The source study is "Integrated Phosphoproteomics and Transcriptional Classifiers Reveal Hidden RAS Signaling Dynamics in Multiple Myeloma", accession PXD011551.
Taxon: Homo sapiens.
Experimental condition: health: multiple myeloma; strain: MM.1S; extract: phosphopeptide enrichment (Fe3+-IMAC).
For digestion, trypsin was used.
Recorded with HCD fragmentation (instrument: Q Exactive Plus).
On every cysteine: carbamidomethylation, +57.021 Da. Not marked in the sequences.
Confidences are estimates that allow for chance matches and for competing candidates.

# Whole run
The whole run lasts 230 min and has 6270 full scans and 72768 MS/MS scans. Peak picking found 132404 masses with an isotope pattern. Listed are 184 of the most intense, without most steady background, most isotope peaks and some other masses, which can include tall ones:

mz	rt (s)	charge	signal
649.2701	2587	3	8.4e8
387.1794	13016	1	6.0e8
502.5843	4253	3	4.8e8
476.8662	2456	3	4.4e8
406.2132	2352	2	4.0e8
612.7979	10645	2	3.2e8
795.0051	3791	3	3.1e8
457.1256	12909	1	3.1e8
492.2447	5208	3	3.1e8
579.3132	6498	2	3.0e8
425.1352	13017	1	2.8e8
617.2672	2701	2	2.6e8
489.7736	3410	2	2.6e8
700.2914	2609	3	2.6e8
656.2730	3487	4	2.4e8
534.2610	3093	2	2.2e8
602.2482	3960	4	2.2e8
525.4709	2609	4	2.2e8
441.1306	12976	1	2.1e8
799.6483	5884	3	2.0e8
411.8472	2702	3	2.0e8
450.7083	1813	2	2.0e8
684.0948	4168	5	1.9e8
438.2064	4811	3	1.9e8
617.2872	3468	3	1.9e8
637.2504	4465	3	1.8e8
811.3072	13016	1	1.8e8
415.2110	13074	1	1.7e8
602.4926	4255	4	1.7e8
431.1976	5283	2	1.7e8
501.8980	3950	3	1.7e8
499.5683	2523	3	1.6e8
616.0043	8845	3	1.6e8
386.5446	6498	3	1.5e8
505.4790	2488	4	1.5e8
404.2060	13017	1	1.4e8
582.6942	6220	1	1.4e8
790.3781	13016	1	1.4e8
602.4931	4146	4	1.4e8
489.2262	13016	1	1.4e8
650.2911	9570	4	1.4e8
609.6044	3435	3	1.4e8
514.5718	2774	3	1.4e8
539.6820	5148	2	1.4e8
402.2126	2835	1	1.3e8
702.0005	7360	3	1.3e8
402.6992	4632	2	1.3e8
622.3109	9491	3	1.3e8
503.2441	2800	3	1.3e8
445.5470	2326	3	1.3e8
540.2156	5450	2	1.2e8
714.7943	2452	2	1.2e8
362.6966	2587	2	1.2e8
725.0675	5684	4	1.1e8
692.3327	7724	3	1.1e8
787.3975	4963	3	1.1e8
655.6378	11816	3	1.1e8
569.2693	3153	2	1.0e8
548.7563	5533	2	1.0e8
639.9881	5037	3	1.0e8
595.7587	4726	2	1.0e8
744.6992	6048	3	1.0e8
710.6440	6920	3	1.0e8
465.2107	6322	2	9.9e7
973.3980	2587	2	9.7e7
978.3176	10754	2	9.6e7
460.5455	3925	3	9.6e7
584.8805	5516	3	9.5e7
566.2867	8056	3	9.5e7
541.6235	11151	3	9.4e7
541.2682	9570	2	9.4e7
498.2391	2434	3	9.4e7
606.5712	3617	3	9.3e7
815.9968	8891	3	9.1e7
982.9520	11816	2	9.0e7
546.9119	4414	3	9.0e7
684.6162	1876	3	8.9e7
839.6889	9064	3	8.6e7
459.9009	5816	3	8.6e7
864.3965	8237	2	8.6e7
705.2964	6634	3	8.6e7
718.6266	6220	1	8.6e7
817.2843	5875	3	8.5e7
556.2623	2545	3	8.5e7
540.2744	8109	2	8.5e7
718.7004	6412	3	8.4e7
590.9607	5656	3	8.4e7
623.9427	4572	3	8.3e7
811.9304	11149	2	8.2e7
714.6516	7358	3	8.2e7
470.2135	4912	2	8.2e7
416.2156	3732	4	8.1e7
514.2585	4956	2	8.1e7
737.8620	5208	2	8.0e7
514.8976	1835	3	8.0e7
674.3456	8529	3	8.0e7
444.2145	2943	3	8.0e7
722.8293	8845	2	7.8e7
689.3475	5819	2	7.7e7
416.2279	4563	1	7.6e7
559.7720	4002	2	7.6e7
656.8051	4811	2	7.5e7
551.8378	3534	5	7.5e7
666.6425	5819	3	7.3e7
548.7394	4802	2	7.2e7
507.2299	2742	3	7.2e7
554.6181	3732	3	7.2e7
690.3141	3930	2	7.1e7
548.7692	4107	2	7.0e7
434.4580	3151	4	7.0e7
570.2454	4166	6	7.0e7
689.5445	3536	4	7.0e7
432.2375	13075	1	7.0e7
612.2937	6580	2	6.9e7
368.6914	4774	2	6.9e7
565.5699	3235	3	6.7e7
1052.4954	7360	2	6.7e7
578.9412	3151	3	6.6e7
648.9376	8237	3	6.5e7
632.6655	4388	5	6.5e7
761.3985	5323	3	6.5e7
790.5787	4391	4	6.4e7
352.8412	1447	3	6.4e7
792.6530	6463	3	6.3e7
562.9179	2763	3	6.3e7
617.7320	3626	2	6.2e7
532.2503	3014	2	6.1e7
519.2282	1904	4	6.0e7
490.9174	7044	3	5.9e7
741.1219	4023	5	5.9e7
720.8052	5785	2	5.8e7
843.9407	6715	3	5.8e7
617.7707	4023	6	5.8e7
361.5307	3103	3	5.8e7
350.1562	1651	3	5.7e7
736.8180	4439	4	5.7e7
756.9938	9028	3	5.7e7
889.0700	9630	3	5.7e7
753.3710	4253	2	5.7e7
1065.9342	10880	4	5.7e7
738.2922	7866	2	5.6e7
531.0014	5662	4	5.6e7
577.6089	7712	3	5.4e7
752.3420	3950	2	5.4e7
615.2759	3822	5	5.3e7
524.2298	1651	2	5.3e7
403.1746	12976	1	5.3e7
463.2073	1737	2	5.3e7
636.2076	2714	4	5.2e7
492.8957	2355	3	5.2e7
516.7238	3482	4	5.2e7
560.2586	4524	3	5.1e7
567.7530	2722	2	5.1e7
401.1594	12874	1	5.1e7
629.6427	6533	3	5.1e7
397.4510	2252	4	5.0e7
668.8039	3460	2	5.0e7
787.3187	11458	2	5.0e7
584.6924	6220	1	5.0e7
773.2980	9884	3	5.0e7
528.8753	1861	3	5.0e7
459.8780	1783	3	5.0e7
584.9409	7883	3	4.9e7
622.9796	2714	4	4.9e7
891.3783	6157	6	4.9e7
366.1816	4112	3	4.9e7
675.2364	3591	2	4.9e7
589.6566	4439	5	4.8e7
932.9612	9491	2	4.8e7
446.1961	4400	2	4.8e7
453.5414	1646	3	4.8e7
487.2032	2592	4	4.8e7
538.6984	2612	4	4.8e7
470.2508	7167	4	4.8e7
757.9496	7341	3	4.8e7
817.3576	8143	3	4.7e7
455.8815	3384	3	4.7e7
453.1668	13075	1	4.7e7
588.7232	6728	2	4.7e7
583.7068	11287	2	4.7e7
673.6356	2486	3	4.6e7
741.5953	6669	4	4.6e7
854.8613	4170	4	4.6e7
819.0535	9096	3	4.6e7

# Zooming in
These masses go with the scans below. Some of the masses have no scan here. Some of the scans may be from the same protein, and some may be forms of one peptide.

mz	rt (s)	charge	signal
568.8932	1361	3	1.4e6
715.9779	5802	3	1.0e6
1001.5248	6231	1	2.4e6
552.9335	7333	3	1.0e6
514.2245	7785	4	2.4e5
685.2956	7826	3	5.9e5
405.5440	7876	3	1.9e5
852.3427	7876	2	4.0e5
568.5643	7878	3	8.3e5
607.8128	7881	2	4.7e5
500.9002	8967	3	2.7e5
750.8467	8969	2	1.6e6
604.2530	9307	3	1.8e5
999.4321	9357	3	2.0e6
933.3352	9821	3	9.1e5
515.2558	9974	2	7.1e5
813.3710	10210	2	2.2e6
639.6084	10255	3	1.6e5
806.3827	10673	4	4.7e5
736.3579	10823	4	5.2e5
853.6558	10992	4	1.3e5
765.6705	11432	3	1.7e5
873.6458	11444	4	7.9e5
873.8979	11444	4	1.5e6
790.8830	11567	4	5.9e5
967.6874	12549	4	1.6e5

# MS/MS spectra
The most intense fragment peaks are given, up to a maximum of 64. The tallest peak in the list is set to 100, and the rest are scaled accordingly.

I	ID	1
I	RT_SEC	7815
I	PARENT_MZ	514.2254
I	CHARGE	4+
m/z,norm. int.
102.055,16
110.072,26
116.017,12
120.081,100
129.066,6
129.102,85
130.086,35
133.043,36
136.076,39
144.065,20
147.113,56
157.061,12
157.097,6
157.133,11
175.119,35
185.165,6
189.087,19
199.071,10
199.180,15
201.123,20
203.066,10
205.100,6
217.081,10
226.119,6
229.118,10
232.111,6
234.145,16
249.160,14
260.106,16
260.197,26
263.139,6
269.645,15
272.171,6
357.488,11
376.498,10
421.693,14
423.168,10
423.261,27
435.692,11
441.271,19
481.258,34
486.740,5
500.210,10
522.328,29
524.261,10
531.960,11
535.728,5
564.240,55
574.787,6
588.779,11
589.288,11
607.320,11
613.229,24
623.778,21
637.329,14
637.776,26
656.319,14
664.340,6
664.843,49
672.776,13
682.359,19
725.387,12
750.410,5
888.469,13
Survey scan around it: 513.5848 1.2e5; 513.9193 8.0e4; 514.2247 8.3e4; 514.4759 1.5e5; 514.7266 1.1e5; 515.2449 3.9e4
Putative peptide: S(ph)RSRS(ph)PHEAGFCVYLK
Match probability: 0.55
Runners-up: SRS(ph)RS(ph)PHEAGFCVYLK (0.30); S(ph)RS(ph)RSPHEAGFCVYLK (0.10)
Positional isomers that this scan does not fully resolve.
Source protein: RNA-binding protein 12 (RBM12, Q9NTZ6)
Peaks accounted for (first sequence):
y1 +K: 147.113
y2 +L: 260.197
y3 +Y: 423.261
y4 +V: 522.328
y5 +C: 682.359
b10(2+): 613.229
y1-H2O: 129.102
y1-NH3: 130.086
b7-H3PO4(2+): 435.692
b8-H3PO4(2+): 500.210
b9-H3PO4(2+): 535.728
b10-H3PO4(2+): 564.240
b11-H3PO4(2+): 637.776
int(CVY): 423.168
Imm-E: 102.055
Imm-H: 110.072
Imm-F: 120.081
Imm-C(cam): 133.043
Imm-Y: 136.076

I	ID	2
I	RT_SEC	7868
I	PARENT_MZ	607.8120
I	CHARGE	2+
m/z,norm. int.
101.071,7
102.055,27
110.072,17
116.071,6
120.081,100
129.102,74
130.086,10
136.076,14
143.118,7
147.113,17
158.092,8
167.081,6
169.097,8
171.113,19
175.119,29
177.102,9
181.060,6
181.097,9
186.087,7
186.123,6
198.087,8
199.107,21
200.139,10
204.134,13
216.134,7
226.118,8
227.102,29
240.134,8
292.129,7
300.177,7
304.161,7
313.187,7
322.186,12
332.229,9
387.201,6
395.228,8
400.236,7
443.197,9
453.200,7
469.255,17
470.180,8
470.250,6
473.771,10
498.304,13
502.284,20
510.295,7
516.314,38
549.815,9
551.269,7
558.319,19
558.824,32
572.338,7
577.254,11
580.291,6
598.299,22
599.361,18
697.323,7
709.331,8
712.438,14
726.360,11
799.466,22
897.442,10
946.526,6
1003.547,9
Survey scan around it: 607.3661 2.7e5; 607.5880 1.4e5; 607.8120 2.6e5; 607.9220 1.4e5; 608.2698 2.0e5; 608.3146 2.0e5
Putative peptide: LGFSLT(ph)PSKGK
Match probability: 0.98
Runners-up: none
Source protein: Coilin (COIL, P38432)
Peaks accounted for:
y1 +K: 147.113
y2 +G: 204.134
y3 +K: 332.229
y5 +PS: 516.314
y6 +T(ph): 697.323
y8 +SL: 897.442
y10(2+) +GF: 551.269
b2 +LG: 171.113
y1-H2O: 129.102
y1-NH3: 130.086
y2-H2O: 186.123
y5-H2O: 498.304
y6-H3PO4(2+): 300.177
y7-H3PO4: 712.438
y8-H3PO4: 799.466
y8-H3PO4(2+): 400.236
y9-H3PO4: 946.526
y9-H3PO4(2+): 473.771
y10-H3PO4: 1003.547
y10-H3PO4(2+): 502.284
b4-H2O: 387.201
a2: 143.118
parent-H3PO4(2+): 558.824
int(SK): 216.134
int(GFS): 292.129
int(PSK): 313.187
Imm-F: 120.081

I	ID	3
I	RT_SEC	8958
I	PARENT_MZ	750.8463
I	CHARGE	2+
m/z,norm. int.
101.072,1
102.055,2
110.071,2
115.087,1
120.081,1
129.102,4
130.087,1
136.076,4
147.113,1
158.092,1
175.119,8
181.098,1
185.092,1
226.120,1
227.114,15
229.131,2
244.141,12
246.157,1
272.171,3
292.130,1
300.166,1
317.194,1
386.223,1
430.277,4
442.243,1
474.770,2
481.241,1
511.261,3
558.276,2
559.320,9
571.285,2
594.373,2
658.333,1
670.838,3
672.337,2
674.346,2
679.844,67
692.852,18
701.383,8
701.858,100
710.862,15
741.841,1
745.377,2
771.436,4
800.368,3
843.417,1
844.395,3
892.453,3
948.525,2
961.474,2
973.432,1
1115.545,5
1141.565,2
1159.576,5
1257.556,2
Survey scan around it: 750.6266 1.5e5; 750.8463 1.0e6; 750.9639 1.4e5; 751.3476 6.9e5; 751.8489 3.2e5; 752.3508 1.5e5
Putative peptide: SRPTS(ph)FADELAAR
Match probability: 0.99
Runners-up: none
Source protein: WASH complex subunit 2A (WASHC2A, Q641Q2) (or a close relative)
Peaks accounted for:
y1 +R: 175.119
y2 +A: 246.157
y3 +A: 317.194
y4 +L: 430.277
y5 +E: 559.320
y6 +D: 674.346
y8 +FA: 892.453
y11 +PTS(ph): 1257.556
b2 +SR: 244.141
b4 +PT: 442.243
y1-NH3: 158.092
y2-NH3: 229.131
y3-NH3: 300.166
y9-H3PO4: 961.474
y9-H3PO4(2+): 481.241
y11-H3PO4: 1159.576
b2-NH3: 227.114
b5-H3PO4: 511.261
b6-H3PO4: 658.333
b8-H3PO4: 844.395
b9-H3PO4: 973.432
parent-H3PO4(2+): 701.858
parent-H2O(2+): 741.841
Imm-E: 102.055
Imm-F: 120.081

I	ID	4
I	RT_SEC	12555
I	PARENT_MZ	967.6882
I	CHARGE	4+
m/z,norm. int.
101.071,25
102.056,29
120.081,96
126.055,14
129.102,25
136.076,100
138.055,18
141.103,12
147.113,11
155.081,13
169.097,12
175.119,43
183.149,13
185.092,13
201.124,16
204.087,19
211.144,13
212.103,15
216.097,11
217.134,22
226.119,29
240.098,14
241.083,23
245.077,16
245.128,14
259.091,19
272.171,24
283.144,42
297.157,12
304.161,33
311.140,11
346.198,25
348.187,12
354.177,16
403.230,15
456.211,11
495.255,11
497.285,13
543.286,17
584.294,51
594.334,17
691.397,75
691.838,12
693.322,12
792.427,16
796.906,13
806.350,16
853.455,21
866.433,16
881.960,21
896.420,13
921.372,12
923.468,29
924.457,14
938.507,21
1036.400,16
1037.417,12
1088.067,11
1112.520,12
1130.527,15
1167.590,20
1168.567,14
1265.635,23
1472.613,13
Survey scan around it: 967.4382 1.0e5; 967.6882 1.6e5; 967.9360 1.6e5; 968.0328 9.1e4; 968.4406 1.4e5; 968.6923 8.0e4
Putative peptide: RT(ph)PSDDEEDNLFAPPKLTDEDFSPFGSGGGLFSGGK selected as M+1
Match probability: 0.25
Runners-up: RTPS(ph)DDEEDNLFAPPKLTDEDFSPFGSGGGLFSGGK selected as M+1 (0.20); RTPSDDEEDNLFAPPKLTDEDFS(ph)PFGSGGGLFSGGK selected as M+1 (0.15)
Positional isomers that this scan does not fully resolve.
Source protein: WASH complex subunit 2A (WASHC2A, Q641Q2) (or a close relative), if the peptide is right
Peaks accounted for (first sequence):
y1 +K: 147.113
y4 +SGG: 348.187
y5 +F: 495.255
y10: 866.433
y11 +G: 923.468
y13 +PF: 1167.590
y13(2+): 584.294
b25(2+): 1472.613
y1-H2O: 129.102
Imm-E: 102.056
Imm-F: 120.081

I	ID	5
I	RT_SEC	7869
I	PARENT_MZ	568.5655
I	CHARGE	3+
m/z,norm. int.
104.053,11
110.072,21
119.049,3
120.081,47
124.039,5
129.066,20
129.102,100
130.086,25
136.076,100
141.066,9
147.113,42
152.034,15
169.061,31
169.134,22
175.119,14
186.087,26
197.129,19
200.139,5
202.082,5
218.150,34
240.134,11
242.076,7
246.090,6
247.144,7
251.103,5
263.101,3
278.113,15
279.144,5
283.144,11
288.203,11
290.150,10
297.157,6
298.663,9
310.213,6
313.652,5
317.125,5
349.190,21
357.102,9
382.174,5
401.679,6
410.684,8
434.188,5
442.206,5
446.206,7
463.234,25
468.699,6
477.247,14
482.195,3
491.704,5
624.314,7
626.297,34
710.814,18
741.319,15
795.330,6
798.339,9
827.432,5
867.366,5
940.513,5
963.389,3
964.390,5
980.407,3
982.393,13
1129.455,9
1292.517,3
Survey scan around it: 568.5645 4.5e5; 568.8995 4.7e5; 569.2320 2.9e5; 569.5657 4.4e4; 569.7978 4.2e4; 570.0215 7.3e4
Putative peptide: GQKYFDS(ph)GDYNMAK
Match probability: 0.99
Runners-up: none
Source protein: Alpha-endosulfine (ENSA, O43768) (or a close relative)
Peaks accounted for:
y1 +K: 147.113
y2 +A: 218.150
y3 +M: 349.190
y4 +N: 463.234
y5 +Y: 626.297
y5(2+): 313.652
y6 +D: 741.319
y7 +G: 798.339
b2 +GQ: 186.087
b4 +KY: 477.247
b5 +F: 624.314
y1-H2O: 129.102
y1-NH3: 130.086
y2-H2O: 200.139
y4-NH3: 446.206
y8-H3PO4: 867.366
y8-H3PO4(2+): 434.188
y9-H3PO4: 982.393
y9-H3PO4(2+): 491.704
y10-H3PO4: 1129.455
y11-H3PO4: 1292.517
y12-H3PO4(2+): 710.814
b2-NH3: 169.061
b3-NH3: 297.157
b9-H3PO4: 980.407
int(NM): 246.090
int(FD): 263.101
int(YN): 278.113
int(NMA): 317.125
Imm-M: 104.053
Imm-F: 120.081
Imm-Y: 136.076

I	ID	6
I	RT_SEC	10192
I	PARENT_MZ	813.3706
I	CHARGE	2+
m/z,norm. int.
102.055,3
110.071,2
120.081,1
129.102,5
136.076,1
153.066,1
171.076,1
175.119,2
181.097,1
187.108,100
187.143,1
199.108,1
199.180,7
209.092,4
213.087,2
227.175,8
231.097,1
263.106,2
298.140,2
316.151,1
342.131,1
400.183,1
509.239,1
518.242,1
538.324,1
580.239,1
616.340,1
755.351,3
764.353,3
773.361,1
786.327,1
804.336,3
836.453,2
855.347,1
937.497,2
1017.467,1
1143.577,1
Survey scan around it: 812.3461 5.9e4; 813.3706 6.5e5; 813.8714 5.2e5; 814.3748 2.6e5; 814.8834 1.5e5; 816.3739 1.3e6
Putative peptide: LIIES(ph)PSNTSSTEPA
Match probability: 0.75
Runners-up: LIIESPS(ph)NTSSTEPA (0.15)
Positional isomers that this scan does not fully resolve.
Source protein: Coilin (COIL, P38432)
Peaks accounted for (first sequence):
y2 +PA: 187.108
y3 +E: 316.151
b2 +LI: 227.175
y3-H2O: 298.140
b5-H3PO4: 538.324
b8-H3PO4: 836.453
b9-H3PO4: 937.497
b9-H2O: 1017.467
a2: 199.180
int(TE-H2O): 213.087
int(TE): 231.097
int(PSNT): 400.183
Imm-E: 102.055

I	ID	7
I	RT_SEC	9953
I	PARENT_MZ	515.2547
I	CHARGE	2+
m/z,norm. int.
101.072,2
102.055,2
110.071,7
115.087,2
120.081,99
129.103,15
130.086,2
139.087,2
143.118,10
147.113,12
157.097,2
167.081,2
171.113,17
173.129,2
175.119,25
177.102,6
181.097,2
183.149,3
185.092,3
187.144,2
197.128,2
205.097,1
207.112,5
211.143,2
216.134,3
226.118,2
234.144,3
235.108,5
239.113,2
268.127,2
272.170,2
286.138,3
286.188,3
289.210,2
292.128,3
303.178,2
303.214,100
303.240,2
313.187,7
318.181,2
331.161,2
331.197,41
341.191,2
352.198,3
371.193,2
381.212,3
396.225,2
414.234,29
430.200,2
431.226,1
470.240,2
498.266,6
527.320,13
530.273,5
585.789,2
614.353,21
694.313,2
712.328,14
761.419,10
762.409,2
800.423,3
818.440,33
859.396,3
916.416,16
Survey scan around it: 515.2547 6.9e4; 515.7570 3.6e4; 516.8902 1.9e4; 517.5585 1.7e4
Relative to scan 2, this peptide measures about 185.11 Da lighter. Shared peaks include scan 2's b2 and y1. Moved by the same mass: scan 2's y5 to 331.197 (y3 here), y8 to 712.328 (y6 here).
Putative peptide: LGFSLT(ph)PSK
Match probability: 0.98
Runners-up: none
Source protein: Coilin (COIL, P38432)
Peaks accounted for:
y1 +K: 147.113
y2 +S: 234.144
y3 +P: 331.197
y6 +SLT(ph): 712.328
y7 +F: 859.396
y7(2+): 430.200
y8 +G: 916.416
b2 +LG: 171.113
b3 +F: 318.181
y1-H2O: 129.103
y1-NH3: 130.086
y2-H2O: 216.134
y3-H2O: 313.187
y4-H3PO4: 414.234
y5-H3PO4: 527.320
y6-H3PO4: 614.353
y6-H2O: 694.313
y7-H3PO4: 761.419
y7-H3PO4(2+): 381.212
y8-H3PO4: 818.440
a2: 143.118
int(PS-CO): 157.097
int(PS-H2O): 167.081
int(GF-CO): 177.102
int(PS): 185.092
int(GF): 205.097
int(FS-CO): 207.112
int(FS): 235.108
int(GFS): 292.128
Imm-F: 120.081

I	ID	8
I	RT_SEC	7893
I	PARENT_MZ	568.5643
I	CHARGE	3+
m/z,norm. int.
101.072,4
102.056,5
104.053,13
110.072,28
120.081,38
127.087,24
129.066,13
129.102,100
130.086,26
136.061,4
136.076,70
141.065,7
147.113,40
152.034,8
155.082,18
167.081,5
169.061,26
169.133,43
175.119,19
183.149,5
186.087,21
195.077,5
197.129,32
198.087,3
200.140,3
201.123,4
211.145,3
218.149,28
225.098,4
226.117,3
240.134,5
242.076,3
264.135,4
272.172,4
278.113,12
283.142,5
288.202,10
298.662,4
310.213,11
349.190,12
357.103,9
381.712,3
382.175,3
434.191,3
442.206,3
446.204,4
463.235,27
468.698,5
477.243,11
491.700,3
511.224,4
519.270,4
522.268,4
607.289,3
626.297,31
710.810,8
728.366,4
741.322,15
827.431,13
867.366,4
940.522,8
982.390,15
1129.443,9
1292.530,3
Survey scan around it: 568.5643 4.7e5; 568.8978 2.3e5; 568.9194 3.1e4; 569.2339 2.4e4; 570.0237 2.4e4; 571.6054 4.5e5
The same precursor as scan 5 and at about the same time. The peaks in common include that scan's b2, b4, y1, y2, y3, y4, y5 and y6.
Putative peptide: GQKYFDS(ph)GDYNMAK
Match probability: 0.99
Runners-up: none
Source protein: Alpha-endosulfine (ENSA, O43768) (or a close relative)
Peaks accounted for:
y1 +K: 147.113
y2 +A: 218.149
y3 +M: 349.190
y4 +N: 463.235
y5 +Y: 626.297
y6 +D: 741.322
b2 +GQ: 186.087
b4 +KY: 477.243
y1-H2O: 129.102
y1-NH3: 130.086
y2-H2O: 200.140
y2-NH3: 201.123
y4-NH3: 446.204
y8-H3PO4: 867.366
y8-H3PO4(2+): 434.191
y9-H3PO4: 982.390
y9-H3PO4(2+): 491.700
y11-H3PO4: 1292.530
y12-H3PO4(2+): 710.810
b2-NH3: 169.061
b5-NH3: 607.289
int(YN): 278.113
Imm-Q: 101.072
Imm-M: 104.053
Imm-F: 120.081
Imm-Y: 136.076

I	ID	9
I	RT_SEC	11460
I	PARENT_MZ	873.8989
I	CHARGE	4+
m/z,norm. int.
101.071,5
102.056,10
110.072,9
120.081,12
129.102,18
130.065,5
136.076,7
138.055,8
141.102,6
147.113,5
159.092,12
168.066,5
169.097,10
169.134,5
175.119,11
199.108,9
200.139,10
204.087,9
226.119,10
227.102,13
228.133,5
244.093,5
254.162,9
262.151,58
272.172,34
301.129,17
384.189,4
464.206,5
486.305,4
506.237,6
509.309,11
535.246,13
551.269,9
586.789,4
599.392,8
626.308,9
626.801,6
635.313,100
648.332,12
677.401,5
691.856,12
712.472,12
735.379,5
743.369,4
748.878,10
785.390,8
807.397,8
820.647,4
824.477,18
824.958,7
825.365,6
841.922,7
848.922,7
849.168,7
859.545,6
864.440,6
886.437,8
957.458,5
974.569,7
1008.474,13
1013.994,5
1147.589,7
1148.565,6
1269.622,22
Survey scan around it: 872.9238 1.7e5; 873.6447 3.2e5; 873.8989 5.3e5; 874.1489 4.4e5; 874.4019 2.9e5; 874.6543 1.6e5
Putative peptide: KKASALLFS(ph)S(ph)DEEDQWNIPASQTHLASDSR selected as M+1
Match probability: 0.98
Runners-up: none
Source protein: WASH complex subunit 2A (WASHC2A, Q641Q2) (or a close relative)
Peaks accounted for:
y1 +R: 175.119
y2 +S: 262.151
y4 +SD: 464.206
y5 +A: 535.246
y6 +L: 648.332
y7 +H: 785.390
y8 +T: 886.437
y10(2+) +SQ: 551.269
y11(2+) +A: 586.789
y12 +P: 1269.622
y12(2+): 635.313
y13(2+) +I: 691.856
y14(2+) +N: 748.878
y15(2+) +W: 841.922
b2(2+) +KK: 129.102
b5 +ASA: 486.305
b6 +L: 599.392
b7 +L: 712.472
b8 +F: 859.545
y12-H2O(2+): 626.308
y12-NH3(2+): 626.801
int(PA-CO): 141.102
int(PA): 169.097
int(KA): 200.139
int(NI): 228.133
int(DQ): 244.093
int(WN): 301.129
int(PASQ): 384.189
Imm-Q: 101.071
Imm-E: 102.056
Imm-H: 110.072
Imm-F: 120.081
Imm-W: 159.092

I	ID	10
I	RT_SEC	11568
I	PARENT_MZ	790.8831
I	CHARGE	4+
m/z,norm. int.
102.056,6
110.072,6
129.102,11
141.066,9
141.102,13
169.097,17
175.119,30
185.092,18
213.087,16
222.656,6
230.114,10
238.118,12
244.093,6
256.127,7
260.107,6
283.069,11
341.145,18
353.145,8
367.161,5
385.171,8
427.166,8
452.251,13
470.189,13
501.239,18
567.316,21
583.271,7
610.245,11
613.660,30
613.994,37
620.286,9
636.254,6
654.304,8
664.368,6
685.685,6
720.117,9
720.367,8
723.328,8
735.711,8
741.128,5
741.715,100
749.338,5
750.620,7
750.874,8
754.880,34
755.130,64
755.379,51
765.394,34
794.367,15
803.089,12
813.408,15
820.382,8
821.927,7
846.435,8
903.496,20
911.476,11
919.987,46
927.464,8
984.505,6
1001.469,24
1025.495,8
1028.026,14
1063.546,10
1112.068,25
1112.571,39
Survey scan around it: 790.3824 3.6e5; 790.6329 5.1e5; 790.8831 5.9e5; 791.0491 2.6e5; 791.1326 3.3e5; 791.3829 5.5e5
Putative peptide: TT(ph)PDQELAPASEPVWERPWSVEEIRR selected as M+2
Match probability: 0.80
Runners-up: T(ph)TPDQELAPASEPVWERPWSVEEIRR selected as M+2 (0.10)
Positional isomers that this scan does not fully resolve.
Source protein: WASH complex subunit 2A (WASHC2A, Q641Q2)
Peaks accounted for (first sequence):
y1 +R: 175.119
y3(2+) +IR: 222.656
y10(2+): 664.368
y12(2+) +WE: 821.927
y14(2+) +PV: 919.987
y14(3+): 613.660
y15(2+) +E: 984.505
y16(2+) +S: 1028.026
y16(3+): 685.685
y17(2+) +A: 1063.546
y18(2+) +P: 1112.068
y18(3+): 741.715
y19(3+) +A: 765.394
y20(3+) +L: 803.089
b2 +TT(ph): 283.069
y11-NH3(2+): 720.367
y12-NH3(2+): 813.408
y14-NH3(2+): 911.476
b2-H3PO4: 185.092
int(PAS-H2O): 238.118
int(PAS): 256.127
int(PDQ): 341.145
int(PASE): 385.171
int(PDQE): 470.189
int(PDQEL): 583.271
Imm-E: 102.056
y14(3+) isotope: 613.994
y18(2+) isotope: 1112.571

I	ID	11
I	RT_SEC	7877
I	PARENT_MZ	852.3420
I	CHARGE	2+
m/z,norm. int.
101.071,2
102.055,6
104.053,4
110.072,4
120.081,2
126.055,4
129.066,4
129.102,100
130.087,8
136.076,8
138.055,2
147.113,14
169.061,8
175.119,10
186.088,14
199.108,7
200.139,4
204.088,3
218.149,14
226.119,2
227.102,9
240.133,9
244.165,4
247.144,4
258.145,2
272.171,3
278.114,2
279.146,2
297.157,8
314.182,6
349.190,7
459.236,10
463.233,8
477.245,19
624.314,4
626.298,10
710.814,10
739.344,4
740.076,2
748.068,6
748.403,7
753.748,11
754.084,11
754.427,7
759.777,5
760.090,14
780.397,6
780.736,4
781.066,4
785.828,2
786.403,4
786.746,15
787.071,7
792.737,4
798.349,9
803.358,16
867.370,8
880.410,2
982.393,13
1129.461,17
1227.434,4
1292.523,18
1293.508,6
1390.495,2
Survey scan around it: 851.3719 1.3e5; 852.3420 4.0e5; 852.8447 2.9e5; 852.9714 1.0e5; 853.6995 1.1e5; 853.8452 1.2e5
The same neutral mass as scan 8, at another charge and at about the same time. Shared peaks include that scan's b2, b4, y1, y2, y3, y4 and y5.
Putative peptide: GQKYFDS(ph)GDYNMAK
Match probability: 0.99
Runners-up: none
Source protein: Alpha-endosulfine (ENSA, O43768) (or a close relative)
Peaks accounted for:
y1 +K: 147.113
y2 +A: 218.149
y3 +M: 349.190
y4 +N: 463.233
y5 +Y: 626.298
y7 +GD: 798.349
y10 +FDS(ph): 1227.434
y11 +Y: 1390.495
b2 +GQ: 186.088
b3 +K: 314.182
b4 +Y: 477.245
b5 +F: 624.314
b6 +D: 739.344
y1-H2O: 129.102
y1-NH3: 130.087
y2-H2O: 200.139
y8-H3PO4: 867.370
y9-H3PO4: 982.393
y10-H3PO4: 1129.461
y11-H3PO4: 1292.523
y12-H3PO4(2+): 710.814
b2-NH3: 169.061
b3-NH3: 297.157
b4-H2O: 459.236
parent-H3PO4(2+): 803.358
int(YN): 278.114
Imm-Q: 101.071
Imm-M: 104.053
Imm-F: 120.081
Imm-Y: 136.076

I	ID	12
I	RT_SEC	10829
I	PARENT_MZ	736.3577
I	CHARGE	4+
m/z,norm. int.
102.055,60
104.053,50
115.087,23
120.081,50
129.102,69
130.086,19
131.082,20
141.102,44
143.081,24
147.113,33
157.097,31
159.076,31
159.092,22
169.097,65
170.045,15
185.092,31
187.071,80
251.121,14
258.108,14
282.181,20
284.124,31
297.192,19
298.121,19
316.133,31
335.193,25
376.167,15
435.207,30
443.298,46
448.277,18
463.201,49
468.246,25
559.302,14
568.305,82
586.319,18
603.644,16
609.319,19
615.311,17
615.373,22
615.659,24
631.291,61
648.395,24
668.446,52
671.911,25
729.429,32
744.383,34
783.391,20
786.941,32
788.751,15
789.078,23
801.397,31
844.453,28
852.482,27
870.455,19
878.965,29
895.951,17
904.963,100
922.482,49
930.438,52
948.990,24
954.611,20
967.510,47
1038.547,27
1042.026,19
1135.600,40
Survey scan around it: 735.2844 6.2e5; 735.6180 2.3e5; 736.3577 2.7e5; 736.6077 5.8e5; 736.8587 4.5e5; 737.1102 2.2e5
Putative peptide: SPMFPALGEASS(ph)DDDLFQSAKPKPAKK
Match probability: 0.85
Runners-up: SPMFPALGEAS(ph)SDDDLFQSAKPKPAKK (0.15)
Positional isomers that this scan does not fully resolve.
Source protein: WASH complex subunit 2A (WASHC2A, Q641Q2) (or a close relative)
Peaks accounted for (first sequence):
y1 +K: 147.113
y4 +PAK: 443.298
y6 +PK: 668.446
y9 +SAK: 954.611
y11(2+) +FQ: 615.373
y12(2+) +L: 671.911
y12(3+): 448.277
y13(2+) +D: 729.429
y14(2+) +D: 786.941
y15(2+) +D: 844.453
b2 +SP: 185.092
b3 +M: 316.133
b4 +F: 463.201
b6 +PA: 631.291
b7 +L: 744.383
b8 +G: 801.397
b9 +E: 930.438
y1-H2O: 129.102
y1-NH3: 130.086
y16-H3PO4(2+): 878.965
y17-H3PO4(2+): 922.482
b3-H2O: 298.121
b8-H2O: 783.391
a2: 157.097
a4: 435.207
int(AS-CO): 131.082
int(PA-CO): 141.102
int(AS): 159.076
int(PA): 169.097
int(GE): 187.071
int(GEA): 258.108
int(PAL): 282.181
int(AKP): 297.192
int(PMF): 376.167
int(PALGE): 468.246
Imm-E: 102.055
Imm-M: 104.053
Imm-F: 120.081

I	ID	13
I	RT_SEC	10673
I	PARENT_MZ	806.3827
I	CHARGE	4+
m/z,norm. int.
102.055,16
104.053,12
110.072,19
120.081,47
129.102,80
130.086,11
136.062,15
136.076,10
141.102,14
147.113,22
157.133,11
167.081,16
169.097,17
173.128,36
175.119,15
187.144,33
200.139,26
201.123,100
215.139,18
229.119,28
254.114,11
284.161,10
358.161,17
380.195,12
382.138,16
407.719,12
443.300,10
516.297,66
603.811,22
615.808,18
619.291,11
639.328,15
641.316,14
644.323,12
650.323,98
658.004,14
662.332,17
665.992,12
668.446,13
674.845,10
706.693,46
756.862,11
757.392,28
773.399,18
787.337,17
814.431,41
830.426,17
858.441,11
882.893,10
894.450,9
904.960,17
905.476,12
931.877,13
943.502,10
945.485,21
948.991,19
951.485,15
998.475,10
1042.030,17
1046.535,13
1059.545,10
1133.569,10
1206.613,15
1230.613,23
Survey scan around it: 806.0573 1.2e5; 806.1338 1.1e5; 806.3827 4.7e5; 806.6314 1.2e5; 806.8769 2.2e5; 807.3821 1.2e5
Putative peptide: AKSPMFPALGEAS(ph)SDDDLFQS(ph)AKPKPAKK selected as M+1
Match probability: 0.50
Runners-up: AKSPMFPALGEAS(ph)S(ph)DDDLFQSAKPKPAKK selected as M+1 (0.30); AKSPMFPALGEASS(ph)DDDLFQS(ph)AKPKPAKK selected as M+1 (0.10)
Positional isomers that this scan does not fully resolve.
Source protein: WASH complex subunit 2A (WASHC2A, Q641Q2) (or a close relative)
Peaks accounted for (first sequence):
y1 +K: 147.113
y4 +PAK: 443.300
y6 +PK: 668.446
b2 +AK: 200.139
b6: 662.332
b7(2+) +P: 380.195
b8 +A: 830.426
b9 +L: 943.502
y1-H2O: 129.102
y1-NH3: 130.086
b6-H2O: 644.323
Imm-E: 102.055
Imm-M: 104.053
Imm-F: 120.081

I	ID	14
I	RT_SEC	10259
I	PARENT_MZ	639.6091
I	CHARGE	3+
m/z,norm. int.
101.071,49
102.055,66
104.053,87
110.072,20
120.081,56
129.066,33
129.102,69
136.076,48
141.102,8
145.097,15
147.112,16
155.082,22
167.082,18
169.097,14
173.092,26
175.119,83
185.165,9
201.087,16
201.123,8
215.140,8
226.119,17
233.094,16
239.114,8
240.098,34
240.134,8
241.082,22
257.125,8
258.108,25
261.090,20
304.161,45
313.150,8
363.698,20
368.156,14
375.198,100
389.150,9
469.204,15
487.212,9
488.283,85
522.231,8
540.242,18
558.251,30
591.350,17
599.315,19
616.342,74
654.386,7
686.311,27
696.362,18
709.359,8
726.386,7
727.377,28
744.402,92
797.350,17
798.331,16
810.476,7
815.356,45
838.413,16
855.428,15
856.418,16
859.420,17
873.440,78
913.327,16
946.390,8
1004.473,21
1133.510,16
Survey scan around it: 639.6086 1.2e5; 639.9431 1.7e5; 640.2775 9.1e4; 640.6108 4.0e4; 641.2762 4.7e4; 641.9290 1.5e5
Putative peptide: ATASSS(ph)AQEMEQQLAER
Match probability: 0.40
Runners-up: ATASS(ph)SAQEMEQQLAER (0.25); ATAS(ph)SSAQEMEQQLAER (0.25)
Positional isomers that this scan does not fully resolve.
Source protein: COP9 signalosome complex subunit 7b (COPS7B, Q9H9Q2)
Peaks accounted for (first sequence):
y1 +R: 175.119
y2 +E: 304.161
y3 +A: 375.198
y4 +L: 488.283
y5 +Q: 616.342
y6 +Q: 744.402
y7 +E: 873.440
y8 +M: 1004.473
b2 +AT: 173.092
b9: 913.327
y5-NH3: 599.315
y6-H2O: 726.386
y6-NH3: 727.377
y6-H2O(2+): 363.698
y7-H2O: 855.428
y7-NH3: 856.418
b2-H2O: 155.082
b3-H2O: 226.119
b4-H2O: 313.150
b6-H3PO4: 487.212
b7-H3PO4: 558.251
b8-H3PO4: 686.311
b9-H3PO4: 815.356
b10-H3PO4: 946.390
a2: 145.097
int(AE): 201.087
int(EM-CO): 233.094
int(QE-H2O): 240.098
int(QQ): 257.125
int(QE): 258.108
int(EM): 261.090
int(QEM): 389.150
Imm-Q: 101.071
Imm-E: 102.055
Imm-M: 104.053

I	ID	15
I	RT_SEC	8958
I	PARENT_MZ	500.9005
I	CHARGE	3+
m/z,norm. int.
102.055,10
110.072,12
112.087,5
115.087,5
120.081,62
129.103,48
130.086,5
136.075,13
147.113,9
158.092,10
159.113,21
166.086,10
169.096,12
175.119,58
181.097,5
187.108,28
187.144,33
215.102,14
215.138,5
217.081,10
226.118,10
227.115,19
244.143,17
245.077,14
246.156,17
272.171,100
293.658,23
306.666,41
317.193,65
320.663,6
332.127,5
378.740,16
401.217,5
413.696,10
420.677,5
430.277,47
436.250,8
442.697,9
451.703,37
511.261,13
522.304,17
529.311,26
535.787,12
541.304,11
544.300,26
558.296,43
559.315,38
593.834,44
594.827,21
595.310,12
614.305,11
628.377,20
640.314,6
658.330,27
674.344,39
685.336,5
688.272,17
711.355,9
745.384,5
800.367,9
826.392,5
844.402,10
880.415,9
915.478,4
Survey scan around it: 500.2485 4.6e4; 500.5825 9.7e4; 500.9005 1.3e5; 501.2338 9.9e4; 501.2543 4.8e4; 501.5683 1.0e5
The same neutral mass as scan 3, in a different charge state and at about the same time. Recurring here: that scan's b2, y1, y2, y3, y4, y5 and y6.
Putative peptide: SRPTS(ph)FADELAAR
Match probability: 0.55
Runners-up: SRPT(ph)SFADELAAR (0.40)
Positional isomers that this scan does not fully resolve.
Source protein: WASH complex subunit 2A (WASHC2A, Q641Q2) (or a close relative)
Peaks accounted for (first sequence):
y1 +R: 175.119
y2 +A: 246.156
y3 +A: 317.193
y4 +L: 430.277
y5 +E: 559.315
y6 +D: 674.344
y7 +A: 745.384
b2 +SR: 244.143
y1-NH3: 158.092
y5-H2O: 541.304
b2-NH3: 227.115
b5-H3PO4: 511.261
b6-H3PO4: 658.330
b8-H3PO4: 844.402
Imm-E: 102.055
Imm-R-NH3: 112.087
Imm-F: 120.081

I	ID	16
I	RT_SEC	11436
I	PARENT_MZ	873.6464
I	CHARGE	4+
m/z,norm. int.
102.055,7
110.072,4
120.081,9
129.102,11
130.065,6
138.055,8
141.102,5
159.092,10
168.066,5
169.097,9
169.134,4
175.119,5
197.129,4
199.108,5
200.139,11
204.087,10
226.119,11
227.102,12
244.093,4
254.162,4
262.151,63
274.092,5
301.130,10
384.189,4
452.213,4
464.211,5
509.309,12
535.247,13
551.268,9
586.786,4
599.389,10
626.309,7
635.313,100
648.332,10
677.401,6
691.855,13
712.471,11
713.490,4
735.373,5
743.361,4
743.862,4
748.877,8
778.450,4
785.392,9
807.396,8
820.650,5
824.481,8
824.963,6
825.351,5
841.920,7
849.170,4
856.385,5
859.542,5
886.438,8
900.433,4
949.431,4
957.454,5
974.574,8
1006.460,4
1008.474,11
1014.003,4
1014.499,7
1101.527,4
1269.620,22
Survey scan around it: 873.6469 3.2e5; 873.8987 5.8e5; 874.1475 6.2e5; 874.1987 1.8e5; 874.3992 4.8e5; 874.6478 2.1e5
Putative peptide: KKASALLFS(ph)S(ph)DEEDQWNIPASQTHLASDSR
Match probability: 0.99
Runners-up: none
Source protein: WASH complex subunit 2A (WASHC2A, Q641Q2) (or a close relative)
Peaks accounted for:
y1 +R: 175.119
y2 +S: 262.151
y4 +SD: 464.211
y5 +A: 535.247
y6 +L: 648.332
y7 +H: 785.392
y8 +T: 886.438
y9 +Q: 1014.499
y10 +S: 1101.527
y10(2+): 551.268
y11(2+) +A: 586.786
y12 +P: 1269.620
y12(2+): 635.313
y13(2+) +I: 691.855
y14(2+) +N: 748.877
y15(2+) +W: 841.920
b2(2+) +KK: 129.102
b6: 599.389
b7 +L: 712.471
b8 +F: 859.542
y12-H2O(2+): 626.309
b15-H3PO4(2+): 856.385
b16-H3PO4(2+): 949.431
int(PA-CO): 141.102
int(PA): 169.097
int(KA): 200.139
int(DQ): 244.093
int(WN): 301.130
int(PASQ): 384.189
Imm-E: 102.055
Imm-H: 110.072
Imm-F: 120.081
Imm-W: 159.092

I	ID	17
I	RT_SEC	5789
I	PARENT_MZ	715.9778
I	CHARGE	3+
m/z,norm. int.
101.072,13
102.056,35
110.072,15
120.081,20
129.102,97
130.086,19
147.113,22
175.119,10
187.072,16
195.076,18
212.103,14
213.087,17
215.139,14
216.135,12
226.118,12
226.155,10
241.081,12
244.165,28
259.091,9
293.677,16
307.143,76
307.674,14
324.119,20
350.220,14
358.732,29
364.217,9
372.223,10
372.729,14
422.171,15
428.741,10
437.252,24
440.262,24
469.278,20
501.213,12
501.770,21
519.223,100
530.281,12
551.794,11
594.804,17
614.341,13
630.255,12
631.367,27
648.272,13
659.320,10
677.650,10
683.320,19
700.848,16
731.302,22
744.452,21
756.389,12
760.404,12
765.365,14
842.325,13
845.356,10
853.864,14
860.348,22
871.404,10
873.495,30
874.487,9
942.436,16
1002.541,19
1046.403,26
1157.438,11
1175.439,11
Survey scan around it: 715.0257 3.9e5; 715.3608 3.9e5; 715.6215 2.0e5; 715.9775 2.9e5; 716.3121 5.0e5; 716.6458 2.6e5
Putative peptide: KRAFQLEEGEET(ph)EPDCK
Match probability: 0.99
Runners-up: none
Source protein: Coilin (COIL, P38432)
Peaks accounted for:
y1 +K: 147.113
y2 +C: 307.143
y3 +D: 422.171
y4 +P: 519.223
y5 +E: 648.272
b5: 631.367
b6 +L: 744.452
b6(2+): 372.729
b7 +E: 873.495
b7(2+): 437.252
b8 +E: 1002.541
b8(2+): 501.770
b9(2+) +G: 530.281
b10(2+) +E: 594.804
b11(2+) +E: 659.320
y1-H2O: 129.102
y1-NH3: 130.086
y4-H2O: 501.213
y5-H2O: 630.255
y6-H3PO4: 731.302
y7-H3PO4: 860.348
y9-H3PO4: 1046.403
b5-NH3: 614.341
b5-NH3(2+): 307.674
b6-NH3(2+): 364.217
b7-NH3(2+): 428.741
b12-H3PO4(2+): 700.848
b13-H3PO4(2+): 765.365
b15-H3PO4(2+): 871.404
parent-H3PO4(3+): 683.320
int(EG): 187.072
int(PD): 213.087
int(EE-H2O): 241.081
int(EE): 259.091
Imm-Q: 101.072
Imm-E: 102.056
Imm-F: 120.081

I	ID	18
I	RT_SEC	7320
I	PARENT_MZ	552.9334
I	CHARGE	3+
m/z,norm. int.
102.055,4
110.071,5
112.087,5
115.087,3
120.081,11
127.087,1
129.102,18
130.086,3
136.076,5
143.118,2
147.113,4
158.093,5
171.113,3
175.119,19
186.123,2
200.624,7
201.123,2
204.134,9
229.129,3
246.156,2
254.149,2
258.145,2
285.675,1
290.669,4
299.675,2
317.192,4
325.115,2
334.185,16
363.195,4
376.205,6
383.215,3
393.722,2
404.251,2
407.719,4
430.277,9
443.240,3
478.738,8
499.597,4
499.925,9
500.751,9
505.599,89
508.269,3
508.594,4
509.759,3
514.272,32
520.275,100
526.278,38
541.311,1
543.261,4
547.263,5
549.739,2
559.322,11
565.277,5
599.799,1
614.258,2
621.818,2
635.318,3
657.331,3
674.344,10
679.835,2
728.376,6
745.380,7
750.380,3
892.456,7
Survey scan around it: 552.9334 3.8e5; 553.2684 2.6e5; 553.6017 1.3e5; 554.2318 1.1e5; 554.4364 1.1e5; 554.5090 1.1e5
Compared with scan 3, the neutral mass is about 156.10 Da heavier. Recurring here: scan 3's y1, y2, y3, y4, y5, y6 and y8.
Putative peptide: RSRPTS(ph)FADELAAR
Match probability: 0.70
Runners-up: RSRPT(ph)SFADELAAR (0.30)
Positional isomers that this scan does not fully resolve.
Source protein: WASH complex subunit 2A (WASHC2A, Q641Q2) (or a close relative)
Peaks accounted for (first sequence):
y1 +R: 175.119
y2 +A: 246.156
y3 +A: 317.192
y4 +L: 430.277
y5 +E: 559.322
y6 +D: 674.344
y7 +A: 745.380
y8 +F: 892.456
b3(2+) +RSR: 200.624
b5(2+) +PT: 299.675
b9(2+): 549.739
b10(2+) +E: 614.258
y1-NH3: 158.093
y2-NH3: 229.129
y5-H2O: 541.311
y6-NH3: 657.331
b3-NH3: 383.215
b5-H2O(2+): 290.669
b6-H3PO4(2+): 334.185
b7-H3PO4(2+): 407.719
b8-H3PO4(2+): 443.240
b9-H3PO4(2+): 500.751
b10-H3PO4(2+): 565.277
b11-H3PO4(2+): 621.818
parent-H3PO4(3+): 520.275
parent-NH3(3+): 547.263
Imm-E: 102.055
Imm-R-NH3: 112.087
Imm-F: 120.081

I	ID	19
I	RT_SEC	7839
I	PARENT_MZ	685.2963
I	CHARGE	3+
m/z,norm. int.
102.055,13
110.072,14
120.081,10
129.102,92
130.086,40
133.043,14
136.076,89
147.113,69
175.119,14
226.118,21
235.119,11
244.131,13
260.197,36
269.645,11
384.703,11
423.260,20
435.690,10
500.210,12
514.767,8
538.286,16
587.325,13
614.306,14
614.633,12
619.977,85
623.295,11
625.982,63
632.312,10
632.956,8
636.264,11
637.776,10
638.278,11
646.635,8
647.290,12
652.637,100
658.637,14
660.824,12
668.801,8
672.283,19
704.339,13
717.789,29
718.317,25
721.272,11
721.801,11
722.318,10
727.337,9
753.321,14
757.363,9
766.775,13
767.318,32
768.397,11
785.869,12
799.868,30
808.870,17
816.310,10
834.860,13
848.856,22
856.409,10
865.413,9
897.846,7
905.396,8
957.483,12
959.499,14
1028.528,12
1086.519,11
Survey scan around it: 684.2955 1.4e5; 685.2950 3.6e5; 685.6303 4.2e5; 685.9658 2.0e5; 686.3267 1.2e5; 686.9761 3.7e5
Putative peptide: SRS(ph)RS(ph)PHEAGFCVYLK
Match probability: 0.45
Runners-up: S(ph)RSRS(ph)PHEAGFCVYLK (0.30); S(ph)RS(ph)RSPHEAGFCVYLK (0.20)
Positional isomers that this scan does not fully resolve.
Source protein: RNA-binding protein 12 (RBM12, Q9NTZ6)
Peaks accounted for (first sequence):
y1 +K: 147.113
y2 +L: 260.197
y3 +Y: 423.260
y8: 957.483
y9 +E: 1086.519
y11(2+) +PH: 660.824
b12(2+): 766.775
b13(2+) +V: 816.310
b14(2+) +Y: 897.846
y1-H2O: 129.102
y1-NH3: 130.086
b5-H3PO4: 636.264
b7-H3PO4(2+): 435.690
b8-H3PO4(2+): 500.210
b11-H3PO4(2+): 637.776
b12-H3PO4(2+): 717.789
b13-H3PO4(2+): 767.318
b14-H3PO4(2+): 848.856
b15-H3PO4(2+): 905.396
parent-H3PO4(3+): 652.637
int(PH): 235.119
Imm-E: 102.055
Imm-H: 110.072
Imm-F: 120.081
Imm-C(cam): 133.043
Imm-Y: 136.076
b11-H3PO4(2+) isotope: 638.278

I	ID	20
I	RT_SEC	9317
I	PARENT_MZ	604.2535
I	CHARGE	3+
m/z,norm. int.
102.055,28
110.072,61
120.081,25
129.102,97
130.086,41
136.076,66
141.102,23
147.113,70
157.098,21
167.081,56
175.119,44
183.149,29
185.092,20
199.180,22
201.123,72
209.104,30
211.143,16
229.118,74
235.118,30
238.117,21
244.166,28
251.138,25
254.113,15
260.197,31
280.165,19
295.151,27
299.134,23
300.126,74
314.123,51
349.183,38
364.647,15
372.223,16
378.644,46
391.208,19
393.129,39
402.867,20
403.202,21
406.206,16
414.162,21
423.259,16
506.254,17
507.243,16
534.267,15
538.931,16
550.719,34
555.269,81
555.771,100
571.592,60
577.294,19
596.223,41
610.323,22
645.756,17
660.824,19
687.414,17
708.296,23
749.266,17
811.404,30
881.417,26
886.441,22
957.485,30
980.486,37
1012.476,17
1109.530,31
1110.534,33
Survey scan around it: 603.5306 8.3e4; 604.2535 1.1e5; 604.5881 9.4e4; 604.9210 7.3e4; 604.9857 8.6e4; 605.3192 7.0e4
Putative peptide: S(ph)RS(ph)PHEAGFCVYLK
Match probability: 0.99
Runners-up: none
Source protein: RNA-binding protein 12 (RBM12, Q9NTZ6)
Peaks accounted for:
y1 +K: 147.113
y2 +L: 260.197
y3 +Y: 423.259
y7: 886.441
y8 +A: 957.485
y11(2+) +PHE: 660.824
y1-H2O: 129.102
y1-NH3: 130.086
b3-H3PO4: 393.129
b5-H3PO4(2+): 314.123
b6-H3PO4(2+): 378.644
b7-H3PO4(2+): 414.162
b10-H3PO4(2+): 596.223
b11-H3PO4(2+): 645.756
parent-H3PO4(3+): 571.592
Imm-E: 102.055
Imm-H: 110.072
Imm-F: 120.081
Imm-Y: 136.076

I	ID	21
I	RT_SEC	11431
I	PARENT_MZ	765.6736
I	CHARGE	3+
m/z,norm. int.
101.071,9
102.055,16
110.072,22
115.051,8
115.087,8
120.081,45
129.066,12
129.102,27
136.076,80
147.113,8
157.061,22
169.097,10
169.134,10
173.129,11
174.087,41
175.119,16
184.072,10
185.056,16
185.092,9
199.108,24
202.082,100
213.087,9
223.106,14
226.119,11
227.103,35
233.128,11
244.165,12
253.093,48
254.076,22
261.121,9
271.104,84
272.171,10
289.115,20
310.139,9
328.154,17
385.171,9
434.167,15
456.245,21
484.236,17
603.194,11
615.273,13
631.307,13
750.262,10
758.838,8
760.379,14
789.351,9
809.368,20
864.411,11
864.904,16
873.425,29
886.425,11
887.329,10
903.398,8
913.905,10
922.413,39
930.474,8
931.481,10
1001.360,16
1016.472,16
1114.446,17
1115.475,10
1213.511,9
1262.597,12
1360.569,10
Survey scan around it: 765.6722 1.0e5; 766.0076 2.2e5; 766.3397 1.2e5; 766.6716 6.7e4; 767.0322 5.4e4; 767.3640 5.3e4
Putative peptide: NSSYPETGVFVINHFTCRS(ph)
Match probability: 0.80
Runners-up: NSSYPETGVFVINHFT(ph)CRS (0.10)
Positional isomers that this scan does not fully resolve.
Source protein: Isoform 2 of Cyclin-dependent kinase 17 (CDK17, Q00537-2)
Peaks accounted for (first sequence):
y4: 603.194
y5 +F: 750.262
y6 +H: 887.329
y7 +N: 1001.360
y8 +I: 1114.446
y9 +V: 1213.511
y10 +F: 1360.569
y12(2+) +GV: 758.838
y13(2+) +T: 809.368
y15(2+) +PE: 922.413
b2 +NS: 202.082
b3 +S: 289.115
y6-H3PO4: 789.351
y7-H3PO4: 903.398
y8-H3PO4: 1016.472
y10-H3PO4: 1262.597
y13-H3PO4(2+): 760.379
y15-H3PO4(2+): 873.425
y15-NH3(2+): 913.905
b2-H2O: 184.072
b2-NH3: 185.056
b3-H2O: 271.104
b4-H2O: 434.167
a2: 174.087
a3: 261.121
int(PE-CO): 199.108
int(PE): 227.103
int(PETG): 385.171
int(PETGV): 484.236
int(PETGVF): 631.307
Imm-E: 102.055
Imm-H: 110.072
Imm-F: 120.081
Imm-Y: 136.076

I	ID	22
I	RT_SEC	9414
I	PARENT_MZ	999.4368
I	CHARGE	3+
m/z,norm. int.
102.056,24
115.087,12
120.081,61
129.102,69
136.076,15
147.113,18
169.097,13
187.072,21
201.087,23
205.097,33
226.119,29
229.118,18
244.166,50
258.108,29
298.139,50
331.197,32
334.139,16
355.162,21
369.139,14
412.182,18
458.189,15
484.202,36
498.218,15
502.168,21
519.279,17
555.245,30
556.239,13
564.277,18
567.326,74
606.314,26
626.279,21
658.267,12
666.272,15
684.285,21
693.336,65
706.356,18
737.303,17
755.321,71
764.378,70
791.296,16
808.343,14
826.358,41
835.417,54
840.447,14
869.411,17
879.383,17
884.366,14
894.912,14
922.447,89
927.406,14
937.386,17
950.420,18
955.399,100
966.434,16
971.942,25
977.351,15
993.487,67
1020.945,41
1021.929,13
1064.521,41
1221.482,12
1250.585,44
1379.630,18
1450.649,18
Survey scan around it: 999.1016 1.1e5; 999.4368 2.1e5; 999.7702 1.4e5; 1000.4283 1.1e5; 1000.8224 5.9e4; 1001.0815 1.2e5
Putative peptide: not identified

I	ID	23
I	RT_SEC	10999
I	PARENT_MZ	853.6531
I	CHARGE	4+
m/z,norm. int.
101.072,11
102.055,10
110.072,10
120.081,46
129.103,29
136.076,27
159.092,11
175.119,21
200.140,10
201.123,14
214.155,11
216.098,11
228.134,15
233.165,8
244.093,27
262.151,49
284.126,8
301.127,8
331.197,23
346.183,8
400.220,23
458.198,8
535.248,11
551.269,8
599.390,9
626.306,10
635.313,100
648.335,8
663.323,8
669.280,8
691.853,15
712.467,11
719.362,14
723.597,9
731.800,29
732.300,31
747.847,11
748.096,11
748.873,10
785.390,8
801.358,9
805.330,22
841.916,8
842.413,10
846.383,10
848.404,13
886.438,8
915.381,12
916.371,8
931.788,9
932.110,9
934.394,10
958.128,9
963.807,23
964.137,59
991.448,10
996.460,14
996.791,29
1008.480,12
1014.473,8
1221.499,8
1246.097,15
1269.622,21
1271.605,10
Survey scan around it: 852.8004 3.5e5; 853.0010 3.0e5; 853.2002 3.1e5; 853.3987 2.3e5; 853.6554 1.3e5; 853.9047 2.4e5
Compared with scan 16, this peptide measures about 79.97 Da lighter. Recurring here: scan 16's y7, y8, y10(2+), y12, y12(2+), y13(2+), y14(2+) and y15(2+).
Putative peptide: KKASALLFSS(ph)DEEDQWNIPASQTHLASDSR
Match probability: 0.50
Runners-up: KKASALLFS(ph)SDEEDQWNIPASQTHLASDSR (0.45)
Positional isomers that this scan does not fully resolve.
Source protein: WASH complex subunit 2A (WASHC2A, Q641Q2) (or a close relative)
Peaks accounted for (first sequence):
y1 +R: 175.119
y2 +S: 262.151
y5 +ASD: 535.248
y6 +L: 648.335
y7 +H: 785.390
y8 +T: 886.438
y10(2+) +SQ: 551.269
y12 +PA: 1269.622
y12(2+): 635.313
y13(2+) +I: 691.853
y14(2+) +N: 748.873
y15(2+) +W: 841.916
b2(2+) +KK: 129.103
b6: 599.390
b7 +L: 712.467
b14(2+): 801.358
y12-H2O(2+): 626.306
Imm-Q: 101.072
Imm-E: 102.055
Imm-H: 110.072
Imm-F: 120.081
Imm-W: 159.092
y15(2+) isotope: 842.413

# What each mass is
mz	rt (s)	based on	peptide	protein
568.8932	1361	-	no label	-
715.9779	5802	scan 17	KRAFQLEEGEET(ph)EPDCK	COIL
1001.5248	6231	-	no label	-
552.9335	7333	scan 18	RSRPTS(ph)FADELAAR (site uncertain)	WASHC2A (or a close relative)
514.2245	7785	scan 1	S(ph)RSRS(ph)PHEAGFCVYLK (site uncertain)	RBM12
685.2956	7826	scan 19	SRS(ph)RS(ph)PHEAGFCVYLK (site uncertain)	RBM12
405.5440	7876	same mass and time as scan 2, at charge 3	LGFSLT(ph)PSKGK	COIL
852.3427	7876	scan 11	GQKYFDS(ph)GDYNMAK	ENSA (or a close relative)
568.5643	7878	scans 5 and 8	GQKYFDS(ph)GDYNMAK	ENSA (or a close relative)
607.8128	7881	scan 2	LGFSLT(ph)PSKGK	COIL
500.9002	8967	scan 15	SRPTS(ph)FADELAAR (site uncertain)	WASHC2A (or a close relative)
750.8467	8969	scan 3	SRPTS(ph)FADELAAR	WASHC2A (or a close relative)
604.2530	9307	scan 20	S(ph)RS(ph)PHEAGFCVYLK	RBM12
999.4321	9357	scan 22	no label	-
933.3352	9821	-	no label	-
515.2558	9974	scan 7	LGFSLT(ph)PSK	COIL
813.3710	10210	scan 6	LIIES(ph)PSNTSSTEPA (site uncertain)	COIL
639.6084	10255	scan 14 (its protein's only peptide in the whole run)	ATASSS(ph)AQEMEQQLAER (site uncertain)	COPS7B (rests on one peptide)
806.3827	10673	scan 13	AKSPMFPALGEAS(ph)SDDDLFQS(ph)AKPKPAKK selected as M+1 (site uncertain)	WASHC2A (or a close relative)
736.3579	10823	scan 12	SPMFPALGEASS(ph)DDDLFQSAKPKPAKK (site uncertain)	WASHC2A (or a close relative)
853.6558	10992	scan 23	KKASALLFSS(ph)DEEDQWNIPASQTHLASDSR (site uncertain)	WASHC2A (or a close relative)
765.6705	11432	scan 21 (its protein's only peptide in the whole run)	NSSYPETGVFVINHFTCRS(ph) (site uncertain)	CDK17 (rests on one peptide)
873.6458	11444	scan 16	KKASALLFS(ph)S(ph)DEEDQWNIPASQTHLASDSR	WASHC2A (or a close relative)
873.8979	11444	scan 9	KKASALLFS(ph)S(ph)DEEDQWNIPASQTHLASDSR selected as M+1	WASHC2A (or a close relative)
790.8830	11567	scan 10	TT(ph)PDQELAPASEPVWERPWSVEEIRR selected as M+2 (site uncertain)	WASHC2A
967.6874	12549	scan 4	RT(ph)PSDDEEDNLFAPPKLTDEDFSPFGSGGGLFSGGK selected as M+1 (only a guess)	WASHC2A (or a close relative), if the peptide is right

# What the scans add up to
- Scans 1, 19 and 20: 2 peptides of RNA-binding protein 12 (RBM12, Q9NTZ6). These scans cover residues 420-435 of its 932 residues.
- Scans 2, 6, 7 and 17: 4 peptides of Coilin (COIL, P38432). These scans cover residues 111-127, 298-308 and 562-576 of its 576 residues.
- Scans 3, 9, 10, 12, 13, 15, 16, 18 and 23: 6 peptides of WASH complex subunit 2A (WASHC2A, Q641Q2). These scans cover residues 5-30, 283-296, 611-640 and 1167-1195 of its 1341 residues. 5 of the peptides could also come from a close relative. Scan 4 may belong here too.